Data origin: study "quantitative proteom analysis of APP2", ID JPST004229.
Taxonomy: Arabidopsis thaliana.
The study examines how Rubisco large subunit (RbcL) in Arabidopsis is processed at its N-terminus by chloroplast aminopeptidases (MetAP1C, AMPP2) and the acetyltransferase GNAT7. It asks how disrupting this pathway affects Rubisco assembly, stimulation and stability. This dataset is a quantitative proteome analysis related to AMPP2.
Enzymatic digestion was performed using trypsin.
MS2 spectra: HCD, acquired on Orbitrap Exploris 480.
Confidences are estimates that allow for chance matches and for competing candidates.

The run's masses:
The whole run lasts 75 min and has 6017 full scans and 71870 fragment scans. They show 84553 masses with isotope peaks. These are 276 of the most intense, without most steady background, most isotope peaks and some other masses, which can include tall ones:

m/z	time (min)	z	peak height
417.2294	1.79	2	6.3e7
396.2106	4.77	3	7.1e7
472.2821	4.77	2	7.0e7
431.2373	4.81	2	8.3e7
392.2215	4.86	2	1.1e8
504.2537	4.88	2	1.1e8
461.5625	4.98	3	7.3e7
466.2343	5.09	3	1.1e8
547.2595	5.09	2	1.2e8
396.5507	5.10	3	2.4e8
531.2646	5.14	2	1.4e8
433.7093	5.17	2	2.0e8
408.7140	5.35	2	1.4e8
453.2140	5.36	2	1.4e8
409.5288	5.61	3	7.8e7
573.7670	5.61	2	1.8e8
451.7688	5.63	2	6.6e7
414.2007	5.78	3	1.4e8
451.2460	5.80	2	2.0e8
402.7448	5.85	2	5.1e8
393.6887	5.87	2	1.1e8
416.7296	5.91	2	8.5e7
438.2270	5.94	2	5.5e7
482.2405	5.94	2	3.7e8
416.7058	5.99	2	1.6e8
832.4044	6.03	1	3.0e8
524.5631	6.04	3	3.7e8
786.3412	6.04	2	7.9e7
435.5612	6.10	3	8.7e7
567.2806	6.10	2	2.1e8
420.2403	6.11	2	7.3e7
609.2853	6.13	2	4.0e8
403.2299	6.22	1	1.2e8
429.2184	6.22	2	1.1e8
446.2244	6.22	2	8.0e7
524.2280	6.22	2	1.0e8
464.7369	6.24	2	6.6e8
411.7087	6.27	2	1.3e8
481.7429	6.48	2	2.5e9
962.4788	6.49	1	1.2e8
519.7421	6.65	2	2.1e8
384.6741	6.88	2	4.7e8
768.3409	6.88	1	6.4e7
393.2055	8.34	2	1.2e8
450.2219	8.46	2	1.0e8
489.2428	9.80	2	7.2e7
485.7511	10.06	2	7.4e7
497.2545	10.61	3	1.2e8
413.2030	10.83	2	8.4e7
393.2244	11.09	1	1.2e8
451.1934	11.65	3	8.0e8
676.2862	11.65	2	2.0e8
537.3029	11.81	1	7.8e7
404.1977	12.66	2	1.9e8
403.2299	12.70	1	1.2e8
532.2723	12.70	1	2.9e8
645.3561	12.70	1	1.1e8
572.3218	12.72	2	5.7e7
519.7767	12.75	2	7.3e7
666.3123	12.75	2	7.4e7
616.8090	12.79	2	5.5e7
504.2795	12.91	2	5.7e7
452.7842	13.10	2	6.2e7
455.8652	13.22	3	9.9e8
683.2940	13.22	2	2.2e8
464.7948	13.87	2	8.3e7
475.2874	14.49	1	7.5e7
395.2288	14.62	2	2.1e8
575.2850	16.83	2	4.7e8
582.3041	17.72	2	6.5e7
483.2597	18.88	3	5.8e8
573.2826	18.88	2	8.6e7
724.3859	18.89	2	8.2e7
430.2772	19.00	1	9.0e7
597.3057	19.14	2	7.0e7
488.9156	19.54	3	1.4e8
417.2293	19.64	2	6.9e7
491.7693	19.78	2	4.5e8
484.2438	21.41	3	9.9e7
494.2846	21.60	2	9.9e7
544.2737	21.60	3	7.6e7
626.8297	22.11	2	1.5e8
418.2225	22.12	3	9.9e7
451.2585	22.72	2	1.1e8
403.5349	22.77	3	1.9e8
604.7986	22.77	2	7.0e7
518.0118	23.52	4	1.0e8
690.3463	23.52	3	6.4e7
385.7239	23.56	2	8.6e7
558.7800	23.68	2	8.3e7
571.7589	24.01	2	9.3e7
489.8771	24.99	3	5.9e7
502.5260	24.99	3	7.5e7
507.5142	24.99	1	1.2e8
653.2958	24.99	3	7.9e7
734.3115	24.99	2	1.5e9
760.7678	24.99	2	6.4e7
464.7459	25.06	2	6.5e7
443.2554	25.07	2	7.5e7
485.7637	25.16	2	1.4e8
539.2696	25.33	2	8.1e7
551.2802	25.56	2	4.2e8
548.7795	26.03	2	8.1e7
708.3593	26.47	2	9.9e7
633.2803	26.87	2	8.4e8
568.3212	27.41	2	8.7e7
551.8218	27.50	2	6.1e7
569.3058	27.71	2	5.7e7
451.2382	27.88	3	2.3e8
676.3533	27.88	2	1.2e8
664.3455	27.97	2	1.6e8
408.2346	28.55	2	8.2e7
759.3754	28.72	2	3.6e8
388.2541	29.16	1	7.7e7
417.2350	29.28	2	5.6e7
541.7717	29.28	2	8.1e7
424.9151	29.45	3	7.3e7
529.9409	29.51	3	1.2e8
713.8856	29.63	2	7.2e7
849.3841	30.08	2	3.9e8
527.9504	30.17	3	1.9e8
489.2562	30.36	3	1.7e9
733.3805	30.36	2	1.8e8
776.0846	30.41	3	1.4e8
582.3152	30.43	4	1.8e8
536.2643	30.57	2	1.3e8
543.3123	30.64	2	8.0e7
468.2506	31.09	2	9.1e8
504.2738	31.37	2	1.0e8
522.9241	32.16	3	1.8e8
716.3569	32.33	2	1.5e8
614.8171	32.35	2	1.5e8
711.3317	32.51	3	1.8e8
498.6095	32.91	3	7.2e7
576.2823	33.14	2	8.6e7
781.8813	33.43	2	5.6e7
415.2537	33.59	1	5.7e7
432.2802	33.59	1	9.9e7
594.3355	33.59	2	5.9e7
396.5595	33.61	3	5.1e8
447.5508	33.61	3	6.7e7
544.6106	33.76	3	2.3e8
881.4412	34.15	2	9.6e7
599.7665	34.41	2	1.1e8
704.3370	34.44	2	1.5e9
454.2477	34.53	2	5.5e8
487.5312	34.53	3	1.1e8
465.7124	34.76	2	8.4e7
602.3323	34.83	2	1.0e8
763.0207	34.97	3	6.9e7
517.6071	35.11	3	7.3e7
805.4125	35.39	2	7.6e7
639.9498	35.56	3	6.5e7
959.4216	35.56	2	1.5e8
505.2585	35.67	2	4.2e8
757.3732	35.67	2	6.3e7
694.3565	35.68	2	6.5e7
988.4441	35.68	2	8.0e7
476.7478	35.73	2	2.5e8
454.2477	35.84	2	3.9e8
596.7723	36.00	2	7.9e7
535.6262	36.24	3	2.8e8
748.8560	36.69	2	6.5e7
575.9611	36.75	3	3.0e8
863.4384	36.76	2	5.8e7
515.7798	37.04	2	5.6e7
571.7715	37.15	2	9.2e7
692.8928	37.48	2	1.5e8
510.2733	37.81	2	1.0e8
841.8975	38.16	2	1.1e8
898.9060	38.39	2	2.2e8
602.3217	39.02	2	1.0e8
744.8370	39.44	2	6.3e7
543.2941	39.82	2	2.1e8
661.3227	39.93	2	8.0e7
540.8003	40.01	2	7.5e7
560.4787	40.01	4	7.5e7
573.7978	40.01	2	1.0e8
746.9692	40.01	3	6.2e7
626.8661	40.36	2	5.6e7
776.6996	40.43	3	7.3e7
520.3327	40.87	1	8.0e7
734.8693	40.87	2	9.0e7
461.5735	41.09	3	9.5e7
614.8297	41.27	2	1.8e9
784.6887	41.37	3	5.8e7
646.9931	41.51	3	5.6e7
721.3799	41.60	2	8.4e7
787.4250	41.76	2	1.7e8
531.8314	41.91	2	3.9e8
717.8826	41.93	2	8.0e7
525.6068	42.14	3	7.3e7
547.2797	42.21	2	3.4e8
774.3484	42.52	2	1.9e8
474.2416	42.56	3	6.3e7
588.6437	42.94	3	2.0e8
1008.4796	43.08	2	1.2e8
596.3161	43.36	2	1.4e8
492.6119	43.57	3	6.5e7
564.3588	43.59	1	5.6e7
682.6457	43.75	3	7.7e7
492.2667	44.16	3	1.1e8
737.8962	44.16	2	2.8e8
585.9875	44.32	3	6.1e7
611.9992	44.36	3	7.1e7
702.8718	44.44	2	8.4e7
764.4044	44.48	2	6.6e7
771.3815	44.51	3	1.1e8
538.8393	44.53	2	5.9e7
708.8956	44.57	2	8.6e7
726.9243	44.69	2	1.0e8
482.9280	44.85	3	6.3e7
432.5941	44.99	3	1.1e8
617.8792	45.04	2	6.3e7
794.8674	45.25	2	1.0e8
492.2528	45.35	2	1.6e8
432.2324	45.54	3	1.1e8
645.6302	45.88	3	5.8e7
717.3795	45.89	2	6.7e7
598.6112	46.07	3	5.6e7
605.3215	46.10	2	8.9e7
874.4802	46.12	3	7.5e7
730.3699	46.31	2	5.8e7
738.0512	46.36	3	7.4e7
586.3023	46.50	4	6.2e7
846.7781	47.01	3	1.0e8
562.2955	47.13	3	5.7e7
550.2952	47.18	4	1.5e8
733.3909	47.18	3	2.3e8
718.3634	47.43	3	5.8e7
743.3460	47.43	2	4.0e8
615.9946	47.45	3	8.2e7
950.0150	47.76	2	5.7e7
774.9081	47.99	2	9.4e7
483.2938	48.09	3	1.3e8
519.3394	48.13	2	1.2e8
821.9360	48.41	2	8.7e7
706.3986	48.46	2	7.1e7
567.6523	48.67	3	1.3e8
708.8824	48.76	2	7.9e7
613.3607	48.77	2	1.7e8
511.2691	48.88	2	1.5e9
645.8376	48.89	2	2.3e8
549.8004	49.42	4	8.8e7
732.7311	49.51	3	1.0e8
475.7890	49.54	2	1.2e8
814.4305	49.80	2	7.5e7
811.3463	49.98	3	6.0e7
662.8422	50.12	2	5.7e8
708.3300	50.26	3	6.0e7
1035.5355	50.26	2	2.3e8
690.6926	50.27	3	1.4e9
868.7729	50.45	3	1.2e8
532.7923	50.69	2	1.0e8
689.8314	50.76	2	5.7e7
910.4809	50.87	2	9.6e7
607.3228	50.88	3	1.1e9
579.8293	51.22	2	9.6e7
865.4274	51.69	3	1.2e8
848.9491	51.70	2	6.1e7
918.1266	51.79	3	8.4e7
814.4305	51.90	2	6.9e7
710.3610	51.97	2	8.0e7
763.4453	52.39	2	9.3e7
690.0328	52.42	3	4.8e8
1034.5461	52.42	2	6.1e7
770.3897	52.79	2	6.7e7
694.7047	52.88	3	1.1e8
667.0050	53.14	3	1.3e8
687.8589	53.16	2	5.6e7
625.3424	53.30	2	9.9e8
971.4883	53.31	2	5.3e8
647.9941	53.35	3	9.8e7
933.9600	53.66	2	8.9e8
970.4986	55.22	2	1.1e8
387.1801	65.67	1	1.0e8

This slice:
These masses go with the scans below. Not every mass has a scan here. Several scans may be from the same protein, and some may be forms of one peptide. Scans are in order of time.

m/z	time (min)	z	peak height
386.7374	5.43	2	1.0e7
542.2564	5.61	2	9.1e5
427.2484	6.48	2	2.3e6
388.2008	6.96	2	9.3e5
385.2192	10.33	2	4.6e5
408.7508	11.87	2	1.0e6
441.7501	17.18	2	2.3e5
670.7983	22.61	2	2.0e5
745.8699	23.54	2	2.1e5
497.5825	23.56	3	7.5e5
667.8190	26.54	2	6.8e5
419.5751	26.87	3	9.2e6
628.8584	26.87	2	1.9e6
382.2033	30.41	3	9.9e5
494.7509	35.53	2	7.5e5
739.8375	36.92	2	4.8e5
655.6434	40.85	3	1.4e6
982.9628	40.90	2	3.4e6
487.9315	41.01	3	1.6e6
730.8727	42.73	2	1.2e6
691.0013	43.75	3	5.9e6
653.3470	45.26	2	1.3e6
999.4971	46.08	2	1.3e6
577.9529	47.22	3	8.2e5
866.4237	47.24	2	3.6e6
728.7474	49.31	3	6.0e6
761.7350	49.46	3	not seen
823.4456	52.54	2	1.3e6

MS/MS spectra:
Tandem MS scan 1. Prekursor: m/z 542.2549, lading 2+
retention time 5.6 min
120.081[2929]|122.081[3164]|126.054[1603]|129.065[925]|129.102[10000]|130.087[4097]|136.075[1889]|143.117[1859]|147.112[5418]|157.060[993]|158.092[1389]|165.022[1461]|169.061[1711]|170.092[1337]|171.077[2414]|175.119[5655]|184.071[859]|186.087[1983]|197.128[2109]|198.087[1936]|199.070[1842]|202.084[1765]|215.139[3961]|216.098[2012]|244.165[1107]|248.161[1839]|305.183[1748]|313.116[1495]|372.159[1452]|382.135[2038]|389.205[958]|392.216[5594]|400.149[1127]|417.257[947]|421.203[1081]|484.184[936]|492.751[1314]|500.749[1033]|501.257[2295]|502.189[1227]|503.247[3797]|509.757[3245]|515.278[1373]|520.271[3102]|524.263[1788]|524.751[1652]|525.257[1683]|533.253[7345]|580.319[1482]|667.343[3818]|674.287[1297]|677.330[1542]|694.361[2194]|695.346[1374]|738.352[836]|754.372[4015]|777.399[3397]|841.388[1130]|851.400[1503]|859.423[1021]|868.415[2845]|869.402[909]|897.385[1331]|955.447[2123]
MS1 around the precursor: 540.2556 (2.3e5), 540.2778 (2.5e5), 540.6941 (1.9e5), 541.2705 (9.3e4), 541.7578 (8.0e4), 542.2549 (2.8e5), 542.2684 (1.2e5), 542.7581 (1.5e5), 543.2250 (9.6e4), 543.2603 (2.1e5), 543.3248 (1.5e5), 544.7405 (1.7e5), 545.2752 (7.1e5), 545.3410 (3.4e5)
Peptide candidates: {"QSNSFQSGTK": "99%"}
What each peak is:
ion	m/z
imm(F)	120.081
y1-H2O	129.102
y1-NH3	130.087
y1	147.112
internal-SN-H2O	184.071
b2-H2O	198.087
b2-NH3	199.070
internal-SN	202.084
b2	216.098
y2	248.161
y3	305.183
b3-NH3	313.116
y4	392.216
b4-NH3	400.149
y5-NH3	503.247
y5	520.271
precursor-H2O^2	533.253
y6	667.343
b6-H2O	674.287
y7	754.372
y8	868.415
y9	955.447

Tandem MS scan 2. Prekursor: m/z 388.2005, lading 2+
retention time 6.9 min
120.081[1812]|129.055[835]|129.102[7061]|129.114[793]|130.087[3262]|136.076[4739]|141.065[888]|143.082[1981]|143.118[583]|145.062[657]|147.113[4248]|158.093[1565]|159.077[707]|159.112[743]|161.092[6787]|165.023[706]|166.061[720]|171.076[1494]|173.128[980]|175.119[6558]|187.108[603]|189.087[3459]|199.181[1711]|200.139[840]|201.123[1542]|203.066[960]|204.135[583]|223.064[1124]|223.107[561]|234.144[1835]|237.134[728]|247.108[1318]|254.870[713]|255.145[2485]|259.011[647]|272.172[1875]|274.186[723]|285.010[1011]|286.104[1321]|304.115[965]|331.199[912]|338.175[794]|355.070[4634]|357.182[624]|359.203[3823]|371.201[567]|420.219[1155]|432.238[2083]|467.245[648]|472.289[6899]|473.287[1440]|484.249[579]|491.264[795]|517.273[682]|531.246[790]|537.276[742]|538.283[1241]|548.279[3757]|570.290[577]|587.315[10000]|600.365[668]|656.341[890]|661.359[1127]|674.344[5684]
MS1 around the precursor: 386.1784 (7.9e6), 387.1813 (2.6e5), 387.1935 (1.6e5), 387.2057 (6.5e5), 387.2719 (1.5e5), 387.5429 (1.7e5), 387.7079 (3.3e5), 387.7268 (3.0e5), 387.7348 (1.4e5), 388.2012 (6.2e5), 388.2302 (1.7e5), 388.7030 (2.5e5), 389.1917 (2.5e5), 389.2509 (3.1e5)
Peptide candidates: {"TSDLSPR": "99%"}
What each peak is:
ion	m/z
imm(R)	129.114
y1-NH3	158.093
a2	161.092
b2-H2O	171.076
internal-LS-CO	173.128
y1	175.119
b2	189.087
internal-LS	201.123
internal-SD	203.066
y2-NH3	255.145
y2	272.172
b3-H2O	286.104
b3	304.115
y3	359.203
y4	472.289
y5-NH3	570.290
y5	587.315
y6-H2O	656.341
y6	674.344

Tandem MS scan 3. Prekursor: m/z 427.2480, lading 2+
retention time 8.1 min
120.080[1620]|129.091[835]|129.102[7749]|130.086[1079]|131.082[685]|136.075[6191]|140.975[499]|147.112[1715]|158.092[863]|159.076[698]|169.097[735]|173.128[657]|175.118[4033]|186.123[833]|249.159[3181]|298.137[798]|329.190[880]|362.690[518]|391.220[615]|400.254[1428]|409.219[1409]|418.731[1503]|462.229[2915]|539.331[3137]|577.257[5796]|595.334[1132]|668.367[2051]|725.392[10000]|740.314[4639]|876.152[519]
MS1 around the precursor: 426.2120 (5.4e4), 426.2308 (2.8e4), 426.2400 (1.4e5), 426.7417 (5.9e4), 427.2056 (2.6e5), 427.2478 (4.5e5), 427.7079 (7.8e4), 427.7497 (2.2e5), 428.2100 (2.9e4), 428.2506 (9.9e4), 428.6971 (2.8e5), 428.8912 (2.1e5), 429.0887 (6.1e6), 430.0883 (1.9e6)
Peptide candidates: {"KGELPPGR": "99%"}
What each peak is:
ion	m/z
y1-NH3	158.092
b2-NH3	169.097
y1	175.118
b2	186.123
b3-NH3	298.137
y3	329.190
y4-NH3	409.219
precursor-NH3^2	418.731
y5	539.331
y6	668.367
y7	725.392

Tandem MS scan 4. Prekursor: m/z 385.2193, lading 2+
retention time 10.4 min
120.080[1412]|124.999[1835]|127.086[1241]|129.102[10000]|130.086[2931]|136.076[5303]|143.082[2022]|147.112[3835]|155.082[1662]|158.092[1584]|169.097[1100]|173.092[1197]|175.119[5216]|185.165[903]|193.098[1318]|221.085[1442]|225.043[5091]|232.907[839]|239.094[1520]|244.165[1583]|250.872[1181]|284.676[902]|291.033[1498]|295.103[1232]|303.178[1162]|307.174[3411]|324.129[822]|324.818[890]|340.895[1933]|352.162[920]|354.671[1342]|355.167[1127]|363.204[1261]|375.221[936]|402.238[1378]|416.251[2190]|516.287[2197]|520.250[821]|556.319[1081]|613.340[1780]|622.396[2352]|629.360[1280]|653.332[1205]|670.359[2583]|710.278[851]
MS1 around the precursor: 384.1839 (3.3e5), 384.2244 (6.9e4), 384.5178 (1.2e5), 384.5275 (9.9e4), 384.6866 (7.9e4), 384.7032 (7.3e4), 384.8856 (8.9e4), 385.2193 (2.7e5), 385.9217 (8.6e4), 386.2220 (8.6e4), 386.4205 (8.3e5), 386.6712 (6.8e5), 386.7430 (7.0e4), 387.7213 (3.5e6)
Peptide candidates: {"VGPNVQR": "99%"}
What each peak is:
ion	m/z
a2	129.102
y1-NH3	158.092
y1	175.119
y2	303.178
y5^2	307.174
y3	402.238
y4	516.287
y5	613.340
y6-NH3	653.332
y6	670.359

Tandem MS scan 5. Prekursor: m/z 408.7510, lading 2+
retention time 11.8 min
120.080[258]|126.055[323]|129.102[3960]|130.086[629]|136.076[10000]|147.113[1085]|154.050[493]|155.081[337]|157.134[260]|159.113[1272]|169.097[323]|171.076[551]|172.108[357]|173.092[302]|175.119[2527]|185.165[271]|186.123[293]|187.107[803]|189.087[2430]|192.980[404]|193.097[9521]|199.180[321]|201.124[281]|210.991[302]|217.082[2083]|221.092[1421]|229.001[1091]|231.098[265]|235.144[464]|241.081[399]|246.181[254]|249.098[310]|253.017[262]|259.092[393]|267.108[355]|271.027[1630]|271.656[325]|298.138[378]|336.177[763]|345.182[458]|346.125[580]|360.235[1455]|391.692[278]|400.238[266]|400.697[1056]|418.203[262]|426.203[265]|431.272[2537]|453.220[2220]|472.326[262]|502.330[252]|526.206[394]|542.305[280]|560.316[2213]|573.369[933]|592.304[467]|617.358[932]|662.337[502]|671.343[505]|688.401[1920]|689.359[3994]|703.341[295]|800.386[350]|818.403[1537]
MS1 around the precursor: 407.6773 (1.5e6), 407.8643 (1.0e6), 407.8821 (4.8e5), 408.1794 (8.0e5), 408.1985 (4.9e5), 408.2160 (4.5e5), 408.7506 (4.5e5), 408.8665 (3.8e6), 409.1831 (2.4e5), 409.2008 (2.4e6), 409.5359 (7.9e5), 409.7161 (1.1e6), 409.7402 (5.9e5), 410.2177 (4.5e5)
Peptide candidates: {"KDTLLAR": "90%"}
What each peak is:
ion	m/z
y1	175.119
b3	345.182
precursor-NH3^2	400.238
y4	472.326
y5	573.369
y6	688.401
Probably mixed in: GYVSEEEAGKR/3 at m/z 408.87, with b2 221.092, y3 360.235, y4 431.272, y5 560.316, y6 689.359, y7 818.403

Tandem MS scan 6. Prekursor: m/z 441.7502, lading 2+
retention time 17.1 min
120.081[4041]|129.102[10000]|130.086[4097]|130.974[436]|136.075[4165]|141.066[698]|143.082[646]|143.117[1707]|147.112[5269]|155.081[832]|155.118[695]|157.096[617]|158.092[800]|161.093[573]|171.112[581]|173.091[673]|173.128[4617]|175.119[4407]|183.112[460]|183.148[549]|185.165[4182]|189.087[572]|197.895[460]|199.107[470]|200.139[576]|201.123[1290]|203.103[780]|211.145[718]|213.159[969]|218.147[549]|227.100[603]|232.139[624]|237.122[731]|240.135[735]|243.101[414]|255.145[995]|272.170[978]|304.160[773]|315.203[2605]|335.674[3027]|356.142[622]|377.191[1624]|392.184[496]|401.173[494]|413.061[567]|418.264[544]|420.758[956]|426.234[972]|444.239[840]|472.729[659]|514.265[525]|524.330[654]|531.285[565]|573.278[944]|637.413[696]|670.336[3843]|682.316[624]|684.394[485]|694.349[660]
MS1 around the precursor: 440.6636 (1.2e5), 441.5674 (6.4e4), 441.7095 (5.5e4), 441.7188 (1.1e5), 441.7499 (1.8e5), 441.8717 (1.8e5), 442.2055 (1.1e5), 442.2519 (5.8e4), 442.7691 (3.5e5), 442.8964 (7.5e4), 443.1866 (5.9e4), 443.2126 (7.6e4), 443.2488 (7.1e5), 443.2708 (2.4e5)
Peptide candidates: {"IVPEEPAK": "99%"}
What each peak is:
ion	m/z
y1-H2O	129.102
y1-NH3	130.086
y1	147.112
a2	185.165
y2-H2O	200.139
y2-NH3	201.123
b2	213.159
y2	218.147
y3	315.203
y6^2	335.674
internal-PEE	356.142
y4-H2O	426.234
y4	444.239
y5	573.278
y6	670.336

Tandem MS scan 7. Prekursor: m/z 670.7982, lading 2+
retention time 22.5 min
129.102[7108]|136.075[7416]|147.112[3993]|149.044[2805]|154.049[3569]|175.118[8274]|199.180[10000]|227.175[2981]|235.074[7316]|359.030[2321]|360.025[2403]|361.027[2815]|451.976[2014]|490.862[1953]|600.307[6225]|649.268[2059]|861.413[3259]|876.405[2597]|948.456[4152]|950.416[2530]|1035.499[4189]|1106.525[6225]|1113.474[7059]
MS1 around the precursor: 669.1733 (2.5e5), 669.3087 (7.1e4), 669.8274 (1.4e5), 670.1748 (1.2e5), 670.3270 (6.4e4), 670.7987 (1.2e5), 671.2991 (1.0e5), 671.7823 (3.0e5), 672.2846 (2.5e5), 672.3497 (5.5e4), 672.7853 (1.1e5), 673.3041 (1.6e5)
Peptide candidates: {"SM(+15.99)ASSFNPEQAR": "99%"}
What each peak is:
ion	m/z
y1	175.118
b2	235.074
y5	600.307
y7	861.413
y8	948.456
y9	1035.499
y10	1106.525

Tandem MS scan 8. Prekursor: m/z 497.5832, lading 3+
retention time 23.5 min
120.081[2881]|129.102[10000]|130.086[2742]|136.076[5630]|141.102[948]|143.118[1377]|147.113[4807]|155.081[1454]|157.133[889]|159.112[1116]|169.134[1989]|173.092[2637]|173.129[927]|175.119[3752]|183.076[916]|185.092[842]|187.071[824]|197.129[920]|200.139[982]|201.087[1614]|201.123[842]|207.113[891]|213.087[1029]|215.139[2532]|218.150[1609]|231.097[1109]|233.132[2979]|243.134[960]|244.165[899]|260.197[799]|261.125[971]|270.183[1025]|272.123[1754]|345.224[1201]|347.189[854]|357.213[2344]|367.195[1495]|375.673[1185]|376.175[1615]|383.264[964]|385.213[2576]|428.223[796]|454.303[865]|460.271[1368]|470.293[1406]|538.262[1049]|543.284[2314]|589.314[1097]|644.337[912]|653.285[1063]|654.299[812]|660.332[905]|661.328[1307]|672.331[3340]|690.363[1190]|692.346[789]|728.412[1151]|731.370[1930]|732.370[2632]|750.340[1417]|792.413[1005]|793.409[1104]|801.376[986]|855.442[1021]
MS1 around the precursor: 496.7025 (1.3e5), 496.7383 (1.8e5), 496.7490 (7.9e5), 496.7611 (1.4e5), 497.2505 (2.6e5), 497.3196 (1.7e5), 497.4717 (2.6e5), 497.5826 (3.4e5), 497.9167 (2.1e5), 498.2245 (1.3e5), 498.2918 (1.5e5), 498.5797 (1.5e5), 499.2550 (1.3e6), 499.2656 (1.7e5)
Peptide candidates: {"RLDTGEETELEAK": "99%"}
What each peak is:
ion	m/z
y1-H2O	129.102
y1-NH3	130.086
y1	147.113
y2-H2O	200.139
y2-NH3	201.123
y2	218.150
y3	347.189
b3	385.213
y4	460.271
b5	543.284
y5	589.314
b6	672.331
y6	690.363
b7	801.376

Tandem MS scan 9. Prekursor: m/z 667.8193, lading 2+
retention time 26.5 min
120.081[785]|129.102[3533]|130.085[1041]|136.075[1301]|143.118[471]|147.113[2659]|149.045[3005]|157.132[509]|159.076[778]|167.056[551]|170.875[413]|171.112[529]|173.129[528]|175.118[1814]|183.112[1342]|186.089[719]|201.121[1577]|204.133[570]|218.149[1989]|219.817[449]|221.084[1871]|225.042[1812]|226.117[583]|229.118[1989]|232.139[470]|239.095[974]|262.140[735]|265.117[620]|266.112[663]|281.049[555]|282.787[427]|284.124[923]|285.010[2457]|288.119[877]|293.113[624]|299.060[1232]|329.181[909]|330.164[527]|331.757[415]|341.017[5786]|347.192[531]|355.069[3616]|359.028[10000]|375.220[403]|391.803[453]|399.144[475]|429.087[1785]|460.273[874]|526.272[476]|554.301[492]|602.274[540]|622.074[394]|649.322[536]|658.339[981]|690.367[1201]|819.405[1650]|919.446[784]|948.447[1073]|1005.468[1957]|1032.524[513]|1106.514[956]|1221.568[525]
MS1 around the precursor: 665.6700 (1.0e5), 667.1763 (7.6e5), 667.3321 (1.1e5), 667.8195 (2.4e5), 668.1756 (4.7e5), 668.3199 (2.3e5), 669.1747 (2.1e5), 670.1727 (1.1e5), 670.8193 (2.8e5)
Against scan 8, the neutral mass is about 156.10 Da lighter. Recurring here: that scan's y1, y2, y3, y4 and y6.
Peptide candidates: {"LDTGEETELEAK": "99%"}
What each peak is:
ion	m/z
y1-H2O	129.102
y1-NH3	130.085
y1	147.113
a2	201.121
y2	218.149
b2	229.118
internal-TGE	288.119
y3-H2O	329.181
b3	330.164
y3	347.192
y4	460.273
y11-H2O^2	602.274
y6	690.367
y7	819.405
y8	948.447
y9	1005.468
y10	1106.514

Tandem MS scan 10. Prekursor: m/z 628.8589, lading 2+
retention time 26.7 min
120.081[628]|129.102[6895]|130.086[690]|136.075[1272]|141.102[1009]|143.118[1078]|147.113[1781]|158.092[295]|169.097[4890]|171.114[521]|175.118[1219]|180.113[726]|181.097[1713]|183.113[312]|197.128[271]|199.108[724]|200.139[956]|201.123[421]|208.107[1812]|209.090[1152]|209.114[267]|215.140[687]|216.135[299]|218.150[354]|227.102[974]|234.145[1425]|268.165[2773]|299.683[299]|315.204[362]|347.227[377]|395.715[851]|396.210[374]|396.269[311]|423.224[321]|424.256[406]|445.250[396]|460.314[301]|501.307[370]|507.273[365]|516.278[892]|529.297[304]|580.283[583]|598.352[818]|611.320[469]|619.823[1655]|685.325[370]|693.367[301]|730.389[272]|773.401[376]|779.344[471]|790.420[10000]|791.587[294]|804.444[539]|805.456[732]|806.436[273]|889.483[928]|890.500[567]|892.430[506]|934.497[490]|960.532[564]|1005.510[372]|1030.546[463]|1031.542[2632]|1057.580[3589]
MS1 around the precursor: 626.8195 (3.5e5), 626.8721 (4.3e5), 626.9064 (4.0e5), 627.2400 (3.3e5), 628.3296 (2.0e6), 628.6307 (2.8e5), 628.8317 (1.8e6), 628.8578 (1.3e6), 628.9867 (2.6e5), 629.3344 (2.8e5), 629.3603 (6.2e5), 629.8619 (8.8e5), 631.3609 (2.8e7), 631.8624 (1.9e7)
Peptide candidates: {"AKPAVPLGANYR": "98%"}
What each peak is:
ion	m/z
imm(Y)	136.075
y1-NH3	158.092
y1	175.118
b2-NH3	183.113
b2	200.139
internal-PAV	268.165
y7^2	395.715
y8^2	445.250
y10^2	529.297
y5	580.283
y6	693.367
y7-NH3	773.401
y7	790.420
y8	889.483
y9	960.532
y10	1057.580
Probably mixed in: QPPESQELLSK/2 at m/z 628.33, with y1 147.113, y2 234.145, y3 347.227, y4 460.314, y7 804.444, y9 1030.546

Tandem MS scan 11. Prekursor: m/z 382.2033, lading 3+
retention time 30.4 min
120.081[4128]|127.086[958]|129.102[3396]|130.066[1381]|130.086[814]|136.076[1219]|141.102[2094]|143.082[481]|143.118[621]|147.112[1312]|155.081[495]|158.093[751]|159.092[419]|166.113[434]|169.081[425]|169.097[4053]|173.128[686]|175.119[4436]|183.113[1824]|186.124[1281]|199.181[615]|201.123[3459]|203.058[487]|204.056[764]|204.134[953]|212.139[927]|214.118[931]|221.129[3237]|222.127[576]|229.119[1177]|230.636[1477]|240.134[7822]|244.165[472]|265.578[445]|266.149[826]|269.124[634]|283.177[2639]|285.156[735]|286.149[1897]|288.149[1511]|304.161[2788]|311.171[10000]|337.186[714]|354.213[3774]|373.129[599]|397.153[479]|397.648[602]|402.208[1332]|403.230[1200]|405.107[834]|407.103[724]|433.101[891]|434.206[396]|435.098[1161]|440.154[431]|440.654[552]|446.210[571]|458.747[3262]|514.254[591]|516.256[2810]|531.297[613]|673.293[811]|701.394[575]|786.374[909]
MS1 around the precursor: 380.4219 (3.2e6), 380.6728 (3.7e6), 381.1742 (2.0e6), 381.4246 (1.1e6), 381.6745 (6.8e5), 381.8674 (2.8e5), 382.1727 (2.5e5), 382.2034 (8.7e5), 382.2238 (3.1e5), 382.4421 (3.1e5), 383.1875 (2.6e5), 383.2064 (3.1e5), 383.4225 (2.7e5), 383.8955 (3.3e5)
Peptide candidates: {"LDILDDERR": "99%"}
What each peak is:
ion	m/z
y1-NH3	158.093
y2^2	166.113
y1	175.119
a2	201.123
b2	229.119
y3^2	230.636
y4^2	288.149
y6^2	402.208
y7^2	458.747
y8^2	516.256
y5-NH3	673.293
y6-NH3	786.374

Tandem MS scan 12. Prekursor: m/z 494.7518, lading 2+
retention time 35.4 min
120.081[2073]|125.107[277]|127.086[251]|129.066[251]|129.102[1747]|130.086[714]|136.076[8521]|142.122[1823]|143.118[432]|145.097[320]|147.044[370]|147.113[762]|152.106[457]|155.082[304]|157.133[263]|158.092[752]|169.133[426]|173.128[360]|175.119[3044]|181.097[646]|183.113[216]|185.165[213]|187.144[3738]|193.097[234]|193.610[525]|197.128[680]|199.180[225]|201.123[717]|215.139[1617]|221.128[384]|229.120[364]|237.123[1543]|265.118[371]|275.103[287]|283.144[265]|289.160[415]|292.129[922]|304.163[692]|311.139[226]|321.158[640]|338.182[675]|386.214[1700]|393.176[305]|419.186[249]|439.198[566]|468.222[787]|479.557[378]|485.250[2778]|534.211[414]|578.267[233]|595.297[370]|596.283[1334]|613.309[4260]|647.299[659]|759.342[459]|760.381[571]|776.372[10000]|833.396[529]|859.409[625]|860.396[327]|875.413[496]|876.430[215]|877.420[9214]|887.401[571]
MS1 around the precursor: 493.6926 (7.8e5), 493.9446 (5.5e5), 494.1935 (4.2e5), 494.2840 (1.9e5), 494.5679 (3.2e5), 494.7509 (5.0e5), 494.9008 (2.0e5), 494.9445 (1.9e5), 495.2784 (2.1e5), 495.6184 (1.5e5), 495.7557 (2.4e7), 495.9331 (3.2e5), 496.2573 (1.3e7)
Peptide candidates: {"LDILDDER": "90%"}
What each peak is:
ion	m/z
y1-NH3	158.092
y1	175.119
a2	201.123
b2	229.120
y2	304.163
y3	419.186
y4	534.211
y5	647.299
y6	760.381
y7	875.413

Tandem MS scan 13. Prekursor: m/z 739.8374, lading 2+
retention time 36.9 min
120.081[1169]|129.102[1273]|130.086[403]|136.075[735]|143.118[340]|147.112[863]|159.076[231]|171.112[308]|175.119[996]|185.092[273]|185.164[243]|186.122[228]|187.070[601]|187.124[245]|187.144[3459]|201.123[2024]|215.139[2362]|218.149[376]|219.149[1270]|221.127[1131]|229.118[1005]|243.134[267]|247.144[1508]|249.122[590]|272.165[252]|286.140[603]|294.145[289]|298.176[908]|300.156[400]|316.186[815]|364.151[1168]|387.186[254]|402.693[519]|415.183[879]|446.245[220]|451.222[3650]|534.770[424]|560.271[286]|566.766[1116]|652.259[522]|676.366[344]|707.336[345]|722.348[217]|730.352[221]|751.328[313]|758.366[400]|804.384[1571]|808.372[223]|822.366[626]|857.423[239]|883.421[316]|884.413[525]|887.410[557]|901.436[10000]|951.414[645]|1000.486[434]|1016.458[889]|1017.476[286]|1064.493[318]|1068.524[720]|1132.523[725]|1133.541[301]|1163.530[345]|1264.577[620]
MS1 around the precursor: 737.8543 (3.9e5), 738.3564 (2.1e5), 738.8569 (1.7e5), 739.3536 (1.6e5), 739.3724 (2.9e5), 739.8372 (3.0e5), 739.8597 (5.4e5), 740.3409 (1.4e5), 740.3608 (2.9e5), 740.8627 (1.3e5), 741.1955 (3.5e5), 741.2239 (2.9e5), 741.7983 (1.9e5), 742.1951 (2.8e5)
Peptide candidates: {"DLGEIEAVDDQM(+15.99)K": "99%"}
What each peak is:
ion	m/z
y1-H2O	129.102
y1-NH3	130.086
y1	147.112
a2	201.123
b2	229.118
b3	286.140
y2	294.145
a4	387.186
b4	415.183
y5	652.259
y6	751.328
y7-CH4SO	758.366
y7	822.366
y8-CH4SO	887.410
y8	951.414
y9	1064.493

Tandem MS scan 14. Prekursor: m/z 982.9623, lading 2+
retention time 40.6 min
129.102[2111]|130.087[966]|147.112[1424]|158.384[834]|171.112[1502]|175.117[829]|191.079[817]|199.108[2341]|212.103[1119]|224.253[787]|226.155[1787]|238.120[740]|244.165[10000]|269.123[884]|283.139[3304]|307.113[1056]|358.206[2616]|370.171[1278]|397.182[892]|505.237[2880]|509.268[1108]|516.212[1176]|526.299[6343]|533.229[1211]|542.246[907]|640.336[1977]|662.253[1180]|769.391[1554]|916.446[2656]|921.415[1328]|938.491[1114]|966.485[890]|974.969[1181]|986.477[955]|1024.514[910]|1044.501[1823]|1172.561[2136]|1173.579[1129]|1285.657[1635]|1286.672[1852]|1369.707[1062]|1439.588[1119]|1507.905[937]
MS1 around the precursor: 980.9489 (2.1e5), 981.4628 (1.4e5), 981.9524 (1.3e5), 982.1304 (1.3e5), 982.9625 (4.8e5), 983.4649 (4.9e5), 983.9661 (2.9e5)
Peptide candidates: {"TPNGYM(+15.99)LQQFENPANPK": "99%"}
What each peak is:
ion	m/z
y1-H2O	129.102
y1-NH3	130.087
y1	147.112
a2	171.112
b2	199.108
internal-PN	212.103
y2-H2O	226.155
y2	244.165
internal-PNG	269.123
internal-NPA	283.139
y3	358.206
b4	370.171
internal-NPAN	397.182
a5	505.237
y5-NH3	509.268
b5-NH3	516.212
y5	526.299
b5	533.229
y6	640.336
b6-H2O	662.253
y7	769.391
y8	916.446
b8	921.415
y9	1044.501
y10	1172.561
y11	1285.657

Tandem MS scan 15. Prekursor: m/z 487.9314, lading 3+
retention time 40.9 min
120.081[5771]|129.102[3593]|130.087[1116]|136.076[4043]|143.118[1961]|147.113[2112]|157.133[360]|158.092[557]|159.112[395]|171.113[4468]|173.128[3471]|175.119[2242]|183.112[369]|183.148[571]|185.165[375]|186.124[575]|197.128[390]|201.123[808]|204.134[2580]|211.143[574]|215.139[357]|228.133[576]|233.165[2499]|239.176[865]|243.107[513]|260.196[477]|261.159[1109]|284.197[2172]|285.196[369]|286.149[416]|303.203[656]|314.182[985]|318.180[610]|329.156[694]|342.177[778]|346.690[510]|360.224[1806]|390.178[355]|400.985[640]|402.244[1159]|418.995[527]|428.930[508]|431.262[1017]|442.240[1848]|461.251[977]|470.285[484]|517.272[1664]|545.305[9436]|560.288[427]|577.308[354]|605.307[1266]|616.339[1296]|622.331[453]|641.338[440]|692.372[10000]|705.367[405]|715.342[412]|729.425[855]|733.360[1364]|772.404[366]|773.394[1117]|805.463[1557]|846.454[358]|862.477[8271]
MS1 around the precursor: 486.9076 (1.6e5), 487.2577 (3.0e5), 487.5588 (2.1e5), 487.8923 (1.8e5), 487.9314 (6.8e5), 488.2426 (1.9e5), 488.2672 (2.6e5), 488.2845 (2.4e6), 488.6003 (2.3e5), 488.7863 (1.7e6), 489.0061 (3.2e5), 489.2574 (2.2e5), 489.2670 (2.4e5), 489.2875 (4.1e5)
Peptide candidates: {"RGDLYQLVDVQR": "99%"}
What each peak is:
ion	m/z
imm(Y)	136.076
y1-NH3	158.092
y1	175.119
y2-NH3	286.149
b3	329.156
y3	402.244
b4	442.240
y4	517.272
a5	577.308
b5	605.307
y5	616.339
a6	705.367
y6	729.425
b6	733.360

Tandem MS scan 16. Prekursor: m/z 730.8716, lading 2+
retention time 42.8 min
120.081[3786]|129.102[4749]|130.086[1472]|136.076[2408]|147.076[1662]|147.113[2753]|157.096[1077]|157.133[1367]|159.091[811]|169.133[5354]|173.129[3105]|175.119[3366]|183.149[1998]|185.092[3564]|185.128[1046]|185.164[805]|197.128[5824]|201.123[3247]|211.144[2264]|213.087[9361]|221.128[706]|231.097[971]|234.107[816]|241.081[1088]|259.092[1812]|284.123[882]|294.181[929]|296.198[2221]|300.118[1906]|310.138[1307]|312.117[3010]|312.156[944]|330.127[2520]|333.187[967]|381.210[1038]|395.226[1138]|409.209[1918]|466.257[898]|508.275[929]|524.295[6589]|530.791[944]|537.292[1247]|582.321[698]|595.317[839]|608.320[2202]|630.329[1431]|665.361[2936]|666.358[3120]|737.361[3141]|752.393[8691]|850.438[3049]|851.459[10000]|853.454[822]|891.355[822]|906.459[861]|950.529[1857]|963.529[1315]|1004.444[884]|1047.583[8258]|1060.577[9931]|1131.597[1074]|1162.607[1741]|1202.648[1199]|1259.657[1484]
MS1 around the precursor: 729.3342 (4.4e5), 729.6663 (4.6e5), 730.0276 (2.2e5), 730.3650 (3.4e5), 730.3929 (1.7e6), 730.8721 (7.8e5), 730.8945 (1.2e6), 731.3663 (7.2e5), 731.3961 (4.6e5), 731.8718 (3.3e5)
Peptide candidates: {"EEAAPLIEAAYQR": "99%"}
What each peak is:
ion	m/z
imm(Y)	136.076
y1	175.119
a2	231.097
b2-H2O	241.081
b2	259.092
b3-H2O	312.117
b3	330.127
y9^2	530.791
y5	608.320
y12^2	666.358
y6	737.361
y7	850.438
b9-H2O	906.459
y8	963.529
y9	1060.577
y10	1131.597
y11	1202.648

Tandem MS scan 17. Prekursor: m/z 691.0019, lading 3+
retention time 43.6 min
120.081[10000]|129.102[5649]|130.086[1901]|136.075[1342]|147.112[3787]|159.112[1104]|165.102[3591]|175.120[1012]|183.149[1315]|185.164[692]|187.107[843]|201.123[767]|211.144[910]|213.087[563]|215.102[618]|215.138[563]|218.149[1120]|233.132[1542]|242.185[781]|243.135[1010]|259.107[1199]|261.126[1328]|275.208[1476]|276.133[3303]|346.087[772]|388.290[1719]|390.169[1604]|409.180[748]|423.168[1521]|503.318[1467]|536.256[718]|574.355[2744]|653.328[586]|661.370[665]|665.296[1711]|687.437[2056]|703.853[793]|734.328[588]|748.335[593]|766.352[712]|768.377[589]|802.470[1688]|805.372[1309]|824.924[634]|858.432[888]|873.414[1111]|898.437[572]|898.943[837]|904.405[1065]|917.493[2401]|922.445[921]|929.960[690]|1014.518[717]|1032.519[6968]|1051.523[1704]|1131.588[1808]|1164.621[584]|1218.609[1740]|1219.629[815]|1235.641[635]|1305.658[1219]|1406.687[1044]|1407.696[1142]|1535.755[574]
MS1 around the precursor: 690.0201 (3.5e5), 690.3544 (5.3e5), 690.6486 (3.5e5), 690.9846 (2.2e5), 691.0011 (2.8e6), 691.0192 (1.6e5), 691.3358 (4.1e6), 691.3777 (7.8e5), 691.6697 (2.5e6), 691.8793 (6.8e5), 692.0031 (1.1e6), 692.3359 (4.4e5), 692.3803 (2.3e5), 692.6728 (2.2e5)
Peptide candidates: {"FQM(+15.99)LETSSVDDDLADLKK": "99%"}
What each peak is:
ion	m/z
imm(F)	120.081
y1-H2O	129.102
y1-NH3	130.086
y1	147.112
internal-SV-CO	159.112
internal-SV	187.107
internal-VD	215.102
internal-LE-CO	215.138
internal-M(+15.99)L-CO	233.132
internal-LK	242.185
internal-LE	243.135
b2-NH3	259.107
internal-M(+15.99)L	261.126
y2	275.208
b2	276.133
internal-DDD	346.087
y3	388.290
internal-M(+15.99)LE	390.169
b3	423.168
y4	503.318
b4	536.256
y5	574.355
y12^2	653.328
b5	665.296
y6	687.437
y13^2	703.853
b6-H2O	748.335
b6	766.352
y14^2	768.377
y7	802.470
y15^2	824.924
y16^2	898.437
y16^2+i	898.943
y8	917.493
y9-H2O	1014.518
y9	1032.519
y10	1131.588
y11	1218.609
y12	1305.658
y13	1406.687
y13+i	1407.696
y14	1535.755

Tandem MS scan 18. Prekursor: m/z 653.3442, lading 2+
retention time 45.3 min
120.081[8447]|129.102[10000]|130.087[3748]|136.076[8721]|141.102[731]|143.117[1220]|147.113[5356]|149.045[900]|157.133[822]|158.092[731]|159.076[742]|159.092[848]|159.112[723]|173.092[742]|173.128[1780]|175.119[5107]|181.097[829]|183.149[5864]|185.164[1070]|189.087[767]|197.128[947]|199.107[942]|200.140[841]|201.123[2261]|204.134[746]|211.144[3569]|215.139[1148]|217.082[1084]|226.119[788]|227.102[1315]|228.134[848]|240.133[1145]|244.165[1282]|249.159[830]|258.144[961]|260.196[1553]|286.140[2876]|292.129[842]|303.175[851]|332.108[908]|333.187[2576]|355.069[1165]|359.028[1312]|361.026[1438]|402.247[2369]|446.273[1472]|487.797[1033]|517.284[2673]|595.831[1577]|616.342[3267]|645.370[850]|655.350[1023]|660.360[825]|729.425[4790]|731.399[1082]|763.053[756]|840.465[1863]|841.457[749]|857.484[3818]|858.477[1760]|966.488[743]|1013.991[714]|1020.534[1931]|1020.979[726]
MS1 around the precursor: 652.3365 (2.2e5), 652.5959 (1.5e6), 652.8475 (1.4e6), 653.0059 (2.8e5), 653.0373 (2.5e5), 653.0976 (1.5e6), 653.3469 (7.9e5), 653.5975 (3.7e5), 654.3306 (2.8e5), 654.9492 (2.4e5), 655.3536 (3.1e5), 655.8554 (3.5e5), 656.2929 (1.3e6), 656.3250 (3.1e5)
Relative to scan 15, the neutral mass is about 156.10 Da lighter. Recurring here: that scan's y1, y3, y5 and y6. Shifted by that mass: that scan's b4 to 286.140 (b3 here).
Peptide candidates: {"GDLYQLVDVQR": "99%"}
What each peak is:
ion	m/z
imm(Y)	136.076
y1-NH3	158.092
y1	175.119
a3	258.144
b3	286.140
y2	303.175
y3	402.247
y5	616.342
y6	729.425
y7-NH3	840.465
y7	857.484

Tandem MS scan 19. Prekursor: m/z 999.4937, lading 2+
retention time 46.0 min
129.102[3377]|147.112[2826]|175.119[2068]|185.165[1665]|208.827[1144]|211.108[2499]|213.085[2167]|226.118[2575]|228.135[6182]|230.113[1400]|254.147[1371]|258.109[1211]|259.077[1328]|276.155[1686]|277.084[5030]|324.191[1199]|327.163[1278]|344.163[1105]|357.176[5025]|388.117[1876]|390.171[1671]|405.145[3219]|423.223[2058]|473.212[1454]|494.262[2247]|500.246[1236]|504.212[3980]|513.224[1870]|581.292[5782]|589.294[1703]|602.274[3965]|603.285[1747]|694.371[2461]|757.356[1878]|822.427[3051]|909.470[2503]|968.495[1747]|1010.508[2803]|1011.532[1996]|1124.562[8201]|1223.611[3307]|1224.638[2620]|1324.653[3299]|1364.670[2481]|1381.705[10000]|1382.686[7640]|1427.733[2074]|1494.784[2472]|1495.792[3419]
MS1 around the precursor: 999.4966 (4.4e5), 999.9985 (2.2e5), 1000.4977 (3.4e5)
Peptide candidates: {"VQEM(+15.99)IGTVNTSGALSAFEK": "99%"}
What each peak is:
ion	m/z
y1-H2O	129.102
y1	147.112
b2-NH3	211.108
b2	228.135
internal-QE-CO	230.113
internal-QE	258.109
internal-EM(+15.99)-H2O	259.077
y2	276.155
internal-EM(+15.99)	277.084
b3	357.176
internal-EM(+15.99)I	390.171
internal-QEM(+15.99)	405.145
y3	423.223
y4	494.262
b4	504.212
y5	581.292
y6	694.371
b7-H2O	757.356
y8	822.427
y9	909.470
y10	1010.508
y11	1124.562
y12	1223.611
y13	1324.653
y14-NH3	1364.670
y14	1381.705
y15	1494.784
y15+i	1495.792

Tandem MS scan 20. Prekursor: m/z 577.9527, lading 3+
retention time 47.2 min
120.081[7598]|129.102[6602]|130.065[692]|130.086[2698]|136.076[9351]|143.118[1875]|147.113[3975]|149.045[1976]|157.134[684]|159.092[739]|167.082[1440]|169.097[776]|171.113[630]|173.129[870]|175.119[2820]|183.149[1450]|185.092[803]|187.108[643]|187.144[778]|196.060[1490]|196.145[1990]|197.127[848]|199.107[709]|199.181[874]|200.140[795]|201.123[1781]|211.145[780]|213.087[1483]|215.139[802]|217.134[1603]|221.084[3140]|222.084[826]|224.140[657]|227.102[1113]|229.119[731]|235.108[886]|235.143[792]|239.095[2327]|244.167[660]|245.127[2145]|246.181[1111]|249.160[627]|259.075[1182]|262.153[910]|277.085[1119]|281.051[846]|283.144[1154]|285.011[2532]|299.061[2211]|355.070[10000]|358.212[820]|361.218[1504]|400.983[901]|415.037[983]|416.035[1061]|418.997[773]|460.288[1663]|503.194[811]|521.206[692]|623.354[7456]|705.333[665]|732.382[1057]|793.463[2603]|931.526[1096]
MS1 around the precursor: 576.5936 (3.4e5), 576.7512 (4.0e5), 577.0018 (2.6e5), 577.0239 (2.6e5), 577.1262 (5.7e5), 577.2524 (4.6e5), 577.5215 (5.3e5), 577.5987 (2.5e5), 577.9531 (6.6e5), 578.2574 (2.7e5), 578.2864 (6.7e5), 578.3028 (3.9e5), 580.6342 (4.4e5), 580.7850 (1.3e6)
Peptide candidates: {"EM(+15.99)PFIASM(+15.99)GIYVVSR": "99%"}
What each peak is:
ion	m/z
imm(F)	120.081
imm(Y)	136.076
y1	175.119
b2-CH4SO	213.087
y2-NH3	245.127
b2-H2O	259.075
y2	262.153
b2	277.085
internal-PFI	358.212
y3	361.218
y4	460.288
b4-H2O	503.194
b4	521.206
y5	623.354
b6	705.333
y7	793.463

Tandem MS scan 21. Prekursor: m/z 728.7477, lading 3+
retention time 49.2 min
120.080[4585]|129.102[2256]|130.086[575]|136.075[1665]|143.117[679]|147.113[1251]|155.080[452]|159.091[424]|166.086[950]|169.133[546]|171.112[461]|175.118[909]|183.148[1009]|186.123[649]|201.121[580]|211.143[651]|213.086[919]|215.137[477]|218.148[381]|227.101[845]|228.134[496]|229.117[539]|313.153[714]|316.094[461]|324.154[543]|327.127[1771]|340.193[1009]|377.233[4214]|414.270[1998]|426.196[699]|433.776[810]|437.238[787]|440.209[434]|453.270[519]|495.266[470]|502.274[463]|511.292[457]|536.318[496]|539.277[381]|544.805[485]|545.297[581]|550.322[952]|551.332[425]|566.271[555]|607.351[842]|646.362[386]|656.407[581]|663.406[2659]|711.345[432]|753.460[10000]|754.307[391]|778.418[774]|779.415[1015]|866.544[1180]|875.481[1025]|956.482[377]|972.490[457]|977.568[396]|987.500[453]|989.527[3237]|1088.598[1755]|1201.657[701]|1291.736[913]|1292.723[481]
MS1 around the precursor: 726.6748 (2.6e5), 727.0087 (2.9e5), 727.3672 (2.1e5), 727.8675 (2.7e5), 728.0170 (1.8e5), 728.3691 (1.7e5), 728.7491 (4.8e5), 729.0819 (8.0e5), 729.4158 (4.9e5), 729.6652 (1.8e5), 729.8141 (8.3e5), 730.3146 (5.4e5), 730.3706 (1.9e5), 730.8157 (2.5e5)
Peptide candidates: {"ETPPELILPDNVLPGGKPVAK": "90%"}
What each peak is:
ion	m/z
y1-H2O	129.102
y1-NH3	130.086
y1	147.113
y2-NH3	201.121
b2-H2O	213.086
y2	218.148
internal-PPE	324.154
internal-PDN	327.127
y8^2	377.233
y4	414.270
internal-PDNV	426.196
y9^2	433.776
internal-PPEL	437.238
internal-LPDN	440.209
internal-PELI	453.270
internal-PGGKPV	536.318
internal-PDNVL	539.277
internal-PPELI	550.322
y7	656.407
internal-PPELIL	663.406
y8	753.460
y9	866.544
b8-H2O	875.481
y19^2	977.568
y13	1291.736

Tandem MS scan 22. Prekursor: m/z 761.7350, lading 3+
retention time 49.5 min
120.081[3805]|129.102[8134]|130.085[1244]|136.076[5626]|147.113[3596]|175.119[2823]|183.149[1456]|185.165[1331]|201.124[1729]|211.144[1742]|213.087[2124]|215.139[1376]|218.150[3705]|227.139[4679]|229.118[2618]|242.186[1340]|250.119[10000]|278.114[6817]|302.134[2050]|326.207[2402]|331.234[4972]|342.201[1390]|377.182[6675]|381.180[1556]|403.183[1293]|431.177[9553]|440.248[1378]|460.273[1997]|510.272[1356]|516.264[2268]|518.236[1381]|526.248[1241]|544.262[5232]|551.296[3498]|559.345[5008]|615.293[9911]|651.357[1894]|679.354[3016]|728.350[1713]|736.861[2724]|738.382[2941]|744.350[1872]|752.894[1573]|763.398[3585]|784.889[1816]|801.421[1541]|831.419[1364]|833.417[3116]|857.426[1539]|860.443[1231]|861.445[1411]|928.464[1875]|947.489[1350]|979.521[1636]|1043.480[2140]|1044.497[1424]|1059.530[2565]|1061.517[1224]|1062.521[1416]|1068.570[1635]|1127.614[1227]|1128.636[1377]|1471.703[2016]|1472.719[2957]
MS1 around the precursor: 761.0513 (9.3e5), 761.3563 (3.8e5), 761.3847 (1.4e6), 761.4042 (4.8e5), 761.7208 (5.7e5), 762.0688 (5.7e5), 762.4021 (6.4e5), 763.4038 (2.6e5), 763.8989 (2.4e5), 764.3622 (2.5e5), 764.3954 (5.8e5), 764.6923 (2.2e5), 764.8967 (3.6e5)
Peptide candidates: {"NYVLKPPPFALDALEPHM(+15.99)SK": "98%"}
What each peak is:
ion	m/z
imm(F)	120.081
y1-H2O	129.102
y1-NH3	130.085
imm(Y)	136.076
y1	147.113
a2	250.119
b2	278.114
b3	377.182
y3	381.180
internal-PPPFA	510.272
y4	518.236
y5-CH4SO	551.296
y5	615.293
y14-CH4SO^2	752.894
y14^2	784.889
y15-CH4SO^2	801.421
y15^2	833.417
y7	857.426
y8	928.464
y9	1043.480
b10	1127.614
y13	1471.703

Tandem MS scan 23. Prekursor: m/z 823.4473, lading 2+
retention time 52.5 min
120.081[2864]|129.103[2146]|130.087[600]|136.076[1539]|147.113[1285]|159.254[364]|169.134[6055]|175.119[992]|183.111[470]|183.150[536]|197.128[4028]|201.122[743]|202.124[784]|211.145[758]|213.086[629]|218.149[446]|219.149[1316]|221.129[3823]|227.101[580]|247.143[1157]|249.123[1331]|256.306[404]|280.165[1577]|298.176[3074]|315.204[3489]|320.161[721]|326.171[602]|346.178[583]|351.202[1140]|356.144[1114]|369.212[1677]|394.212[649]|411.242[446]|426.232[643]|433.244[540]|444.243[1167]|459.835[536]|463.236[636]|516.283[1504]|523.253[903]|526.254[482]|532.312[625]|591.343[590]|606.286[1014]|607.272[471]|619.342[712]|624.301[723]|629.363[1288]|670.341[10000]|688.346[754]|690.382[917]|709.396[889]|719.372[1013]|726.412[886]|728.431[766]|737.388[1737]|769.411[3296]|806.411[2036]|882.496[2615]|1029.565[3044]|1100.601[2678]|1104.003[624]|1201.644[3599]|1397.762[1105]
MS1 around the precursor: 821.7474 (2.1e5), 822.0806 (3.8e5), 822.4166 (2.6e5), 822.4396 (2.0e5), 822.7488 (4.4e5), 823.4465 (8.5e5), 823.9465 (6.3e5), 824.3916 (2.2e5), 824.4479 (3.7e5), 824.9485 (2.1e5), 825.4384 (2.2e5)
Compared with scan 6, the neutral mass is about 763.39 Da heavier. The peaks in common include scan 6's y1, y2, y3, y4 and y6.
Peptide candidates: {"TFPVTAFIVPEEPAK": "99%"}
What each peak is:
ion	m/z
imm(F)	120.081
y1-H2O	129.103
y1-NH3	130.087
y1	147.113
internal-PV-CO	169.134
internal-PV	197.128
y2-NH3	201.122
y2	218.149
a2	221.129
internal-PE	227.101
b2	249.123
y3-NH3	298.176
y3	315.204
internal-TAF	320.161
internal-VPE	326.171
b3	346.178
internal-PEE	356.144
internal-PVTA	369.212
y4-H2O	426.232
y8-NH3^2	433.244
y4	444.243
internal-PVTAF	516.283
internal-PVTAFI	629.363
y6	670.341
y13-H2O^2	690.382
y7	769.411
y8	882.496
y9	1029.565
y10	1100.601
y11	1201.644
y13	1397.762

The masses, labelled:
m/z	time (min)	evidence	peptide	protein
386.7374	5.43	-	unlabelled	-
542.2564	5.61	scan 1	QSNSFQSGTK	LSF1
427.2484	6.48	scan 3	KGELPPGR	VIPP1
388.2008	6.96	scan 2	TSDLSPR	ATP1
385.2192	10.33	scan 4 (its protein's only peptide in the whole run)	VGPNVQR	CAD1 (rests on one peptide)
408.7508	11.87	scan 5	KDTLLAR	VIPP1
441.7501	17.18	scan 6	IVPEEPAK	Uncharacterized protein (A0A178W8C5)
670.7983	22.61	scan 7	SM(+15.99)ASSFNPEQAR	NLP3
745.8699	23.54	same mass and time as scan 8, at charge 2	RLDTGEETELEAK	NTRC
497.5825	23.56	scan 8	RLDTGEETELEAK	NTRC
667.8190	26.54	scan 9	LDTGEETELEAK	NTRC
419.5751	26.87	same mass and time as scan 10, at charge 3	AKPAVPLGANYR	APS1
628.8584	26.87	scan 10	AKPAVPLGANYR	APS1
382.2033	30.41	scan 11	LDILDDERR	PYR1
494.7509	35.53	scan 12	LDILDDER	PYR1 (or a close relative)
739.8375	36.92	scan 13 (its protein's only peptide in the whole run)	DLGEIEAVDDQM(+15.99)K	DABB1 (rests on one peptide)
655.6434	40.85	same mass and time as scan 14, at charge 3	TPNGYM(+15.99)LQQFENPANPK	OASA1 (or a close relative)
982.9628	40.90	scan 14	TPNGYM(+15.99)LQQFENPANPK	OASA1 (or a close relative)
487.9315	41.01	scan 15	RGDLYQLVDVQR	NLP3
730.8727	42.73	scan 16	EEAAPLIEAAYQR	TIF3A1
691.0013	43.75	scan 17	FQM(+15.99)LETSSVDDDLADLKK	VIPP1
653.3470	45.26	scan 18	GDLYQLVDVQR	NLP3
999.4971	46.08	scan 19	VQEM(+15.99)IGTVNTSGALSAFEK	VIPP1
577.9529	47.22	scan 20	EM(+15.99)PFIASM(+15.99)GIYVVSR	APS1
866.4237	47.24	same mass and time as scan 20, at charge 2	EM(+15.99)PFIASM(+15.99)GIYVVSR	APS1
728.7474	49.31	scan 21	ETPPELILPDNVLPGGKPVAK	GAMMACA2
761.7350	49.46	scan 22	NYVLKPPPFALDALEPHM(+15.99)SK	FSD1
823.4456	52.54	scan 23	TFPVTAFIVPEEPAK	Uncharacterized protein (A0A178W8C5)

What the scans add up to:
- Scans 3, 5, 17 and 19: 4 peptides of Membrane-associated protein VIPP1, chloroplastic (VIPP1, O80796). These scans cover residues 207-213, 223-241, 268-285 and 293-300 of its 330 residues.
- Scans 6 and 23: 2 peptides of Uncharacterized protein (AXX17_At1g09210, A0A178W8C5). These scans cover residues 130-144 of its 179 residues.
- Scans 7, 15 and 18: 3 peptides of Omega-amidase, chloroplastic (NLP3, Q8RUF8). These scans cover residues 62-73 and 354-365 of its 369 residues.
- Scans 8 and 9: 2 peptides of NADPH-dependent thioredoxin reductase 3 (NTRC, O22229). These scans cover residues 306-318 of its 529 residues.
- Scans 10 and 20: 2 peptides of Glucose-1-phosphate adenylyltransferase small subunit, chloroplastic (APS1, P55228). These scans cover residues 111-122 and 292-306 of its 520 residues.
- Scans 11 and 12: 2 peptides of Abscisic acid receptor PYR1 (PYR1, O49686). These scans cover residues 96-104 of its 191 residues. 1 of the peptides could also come from a close relative.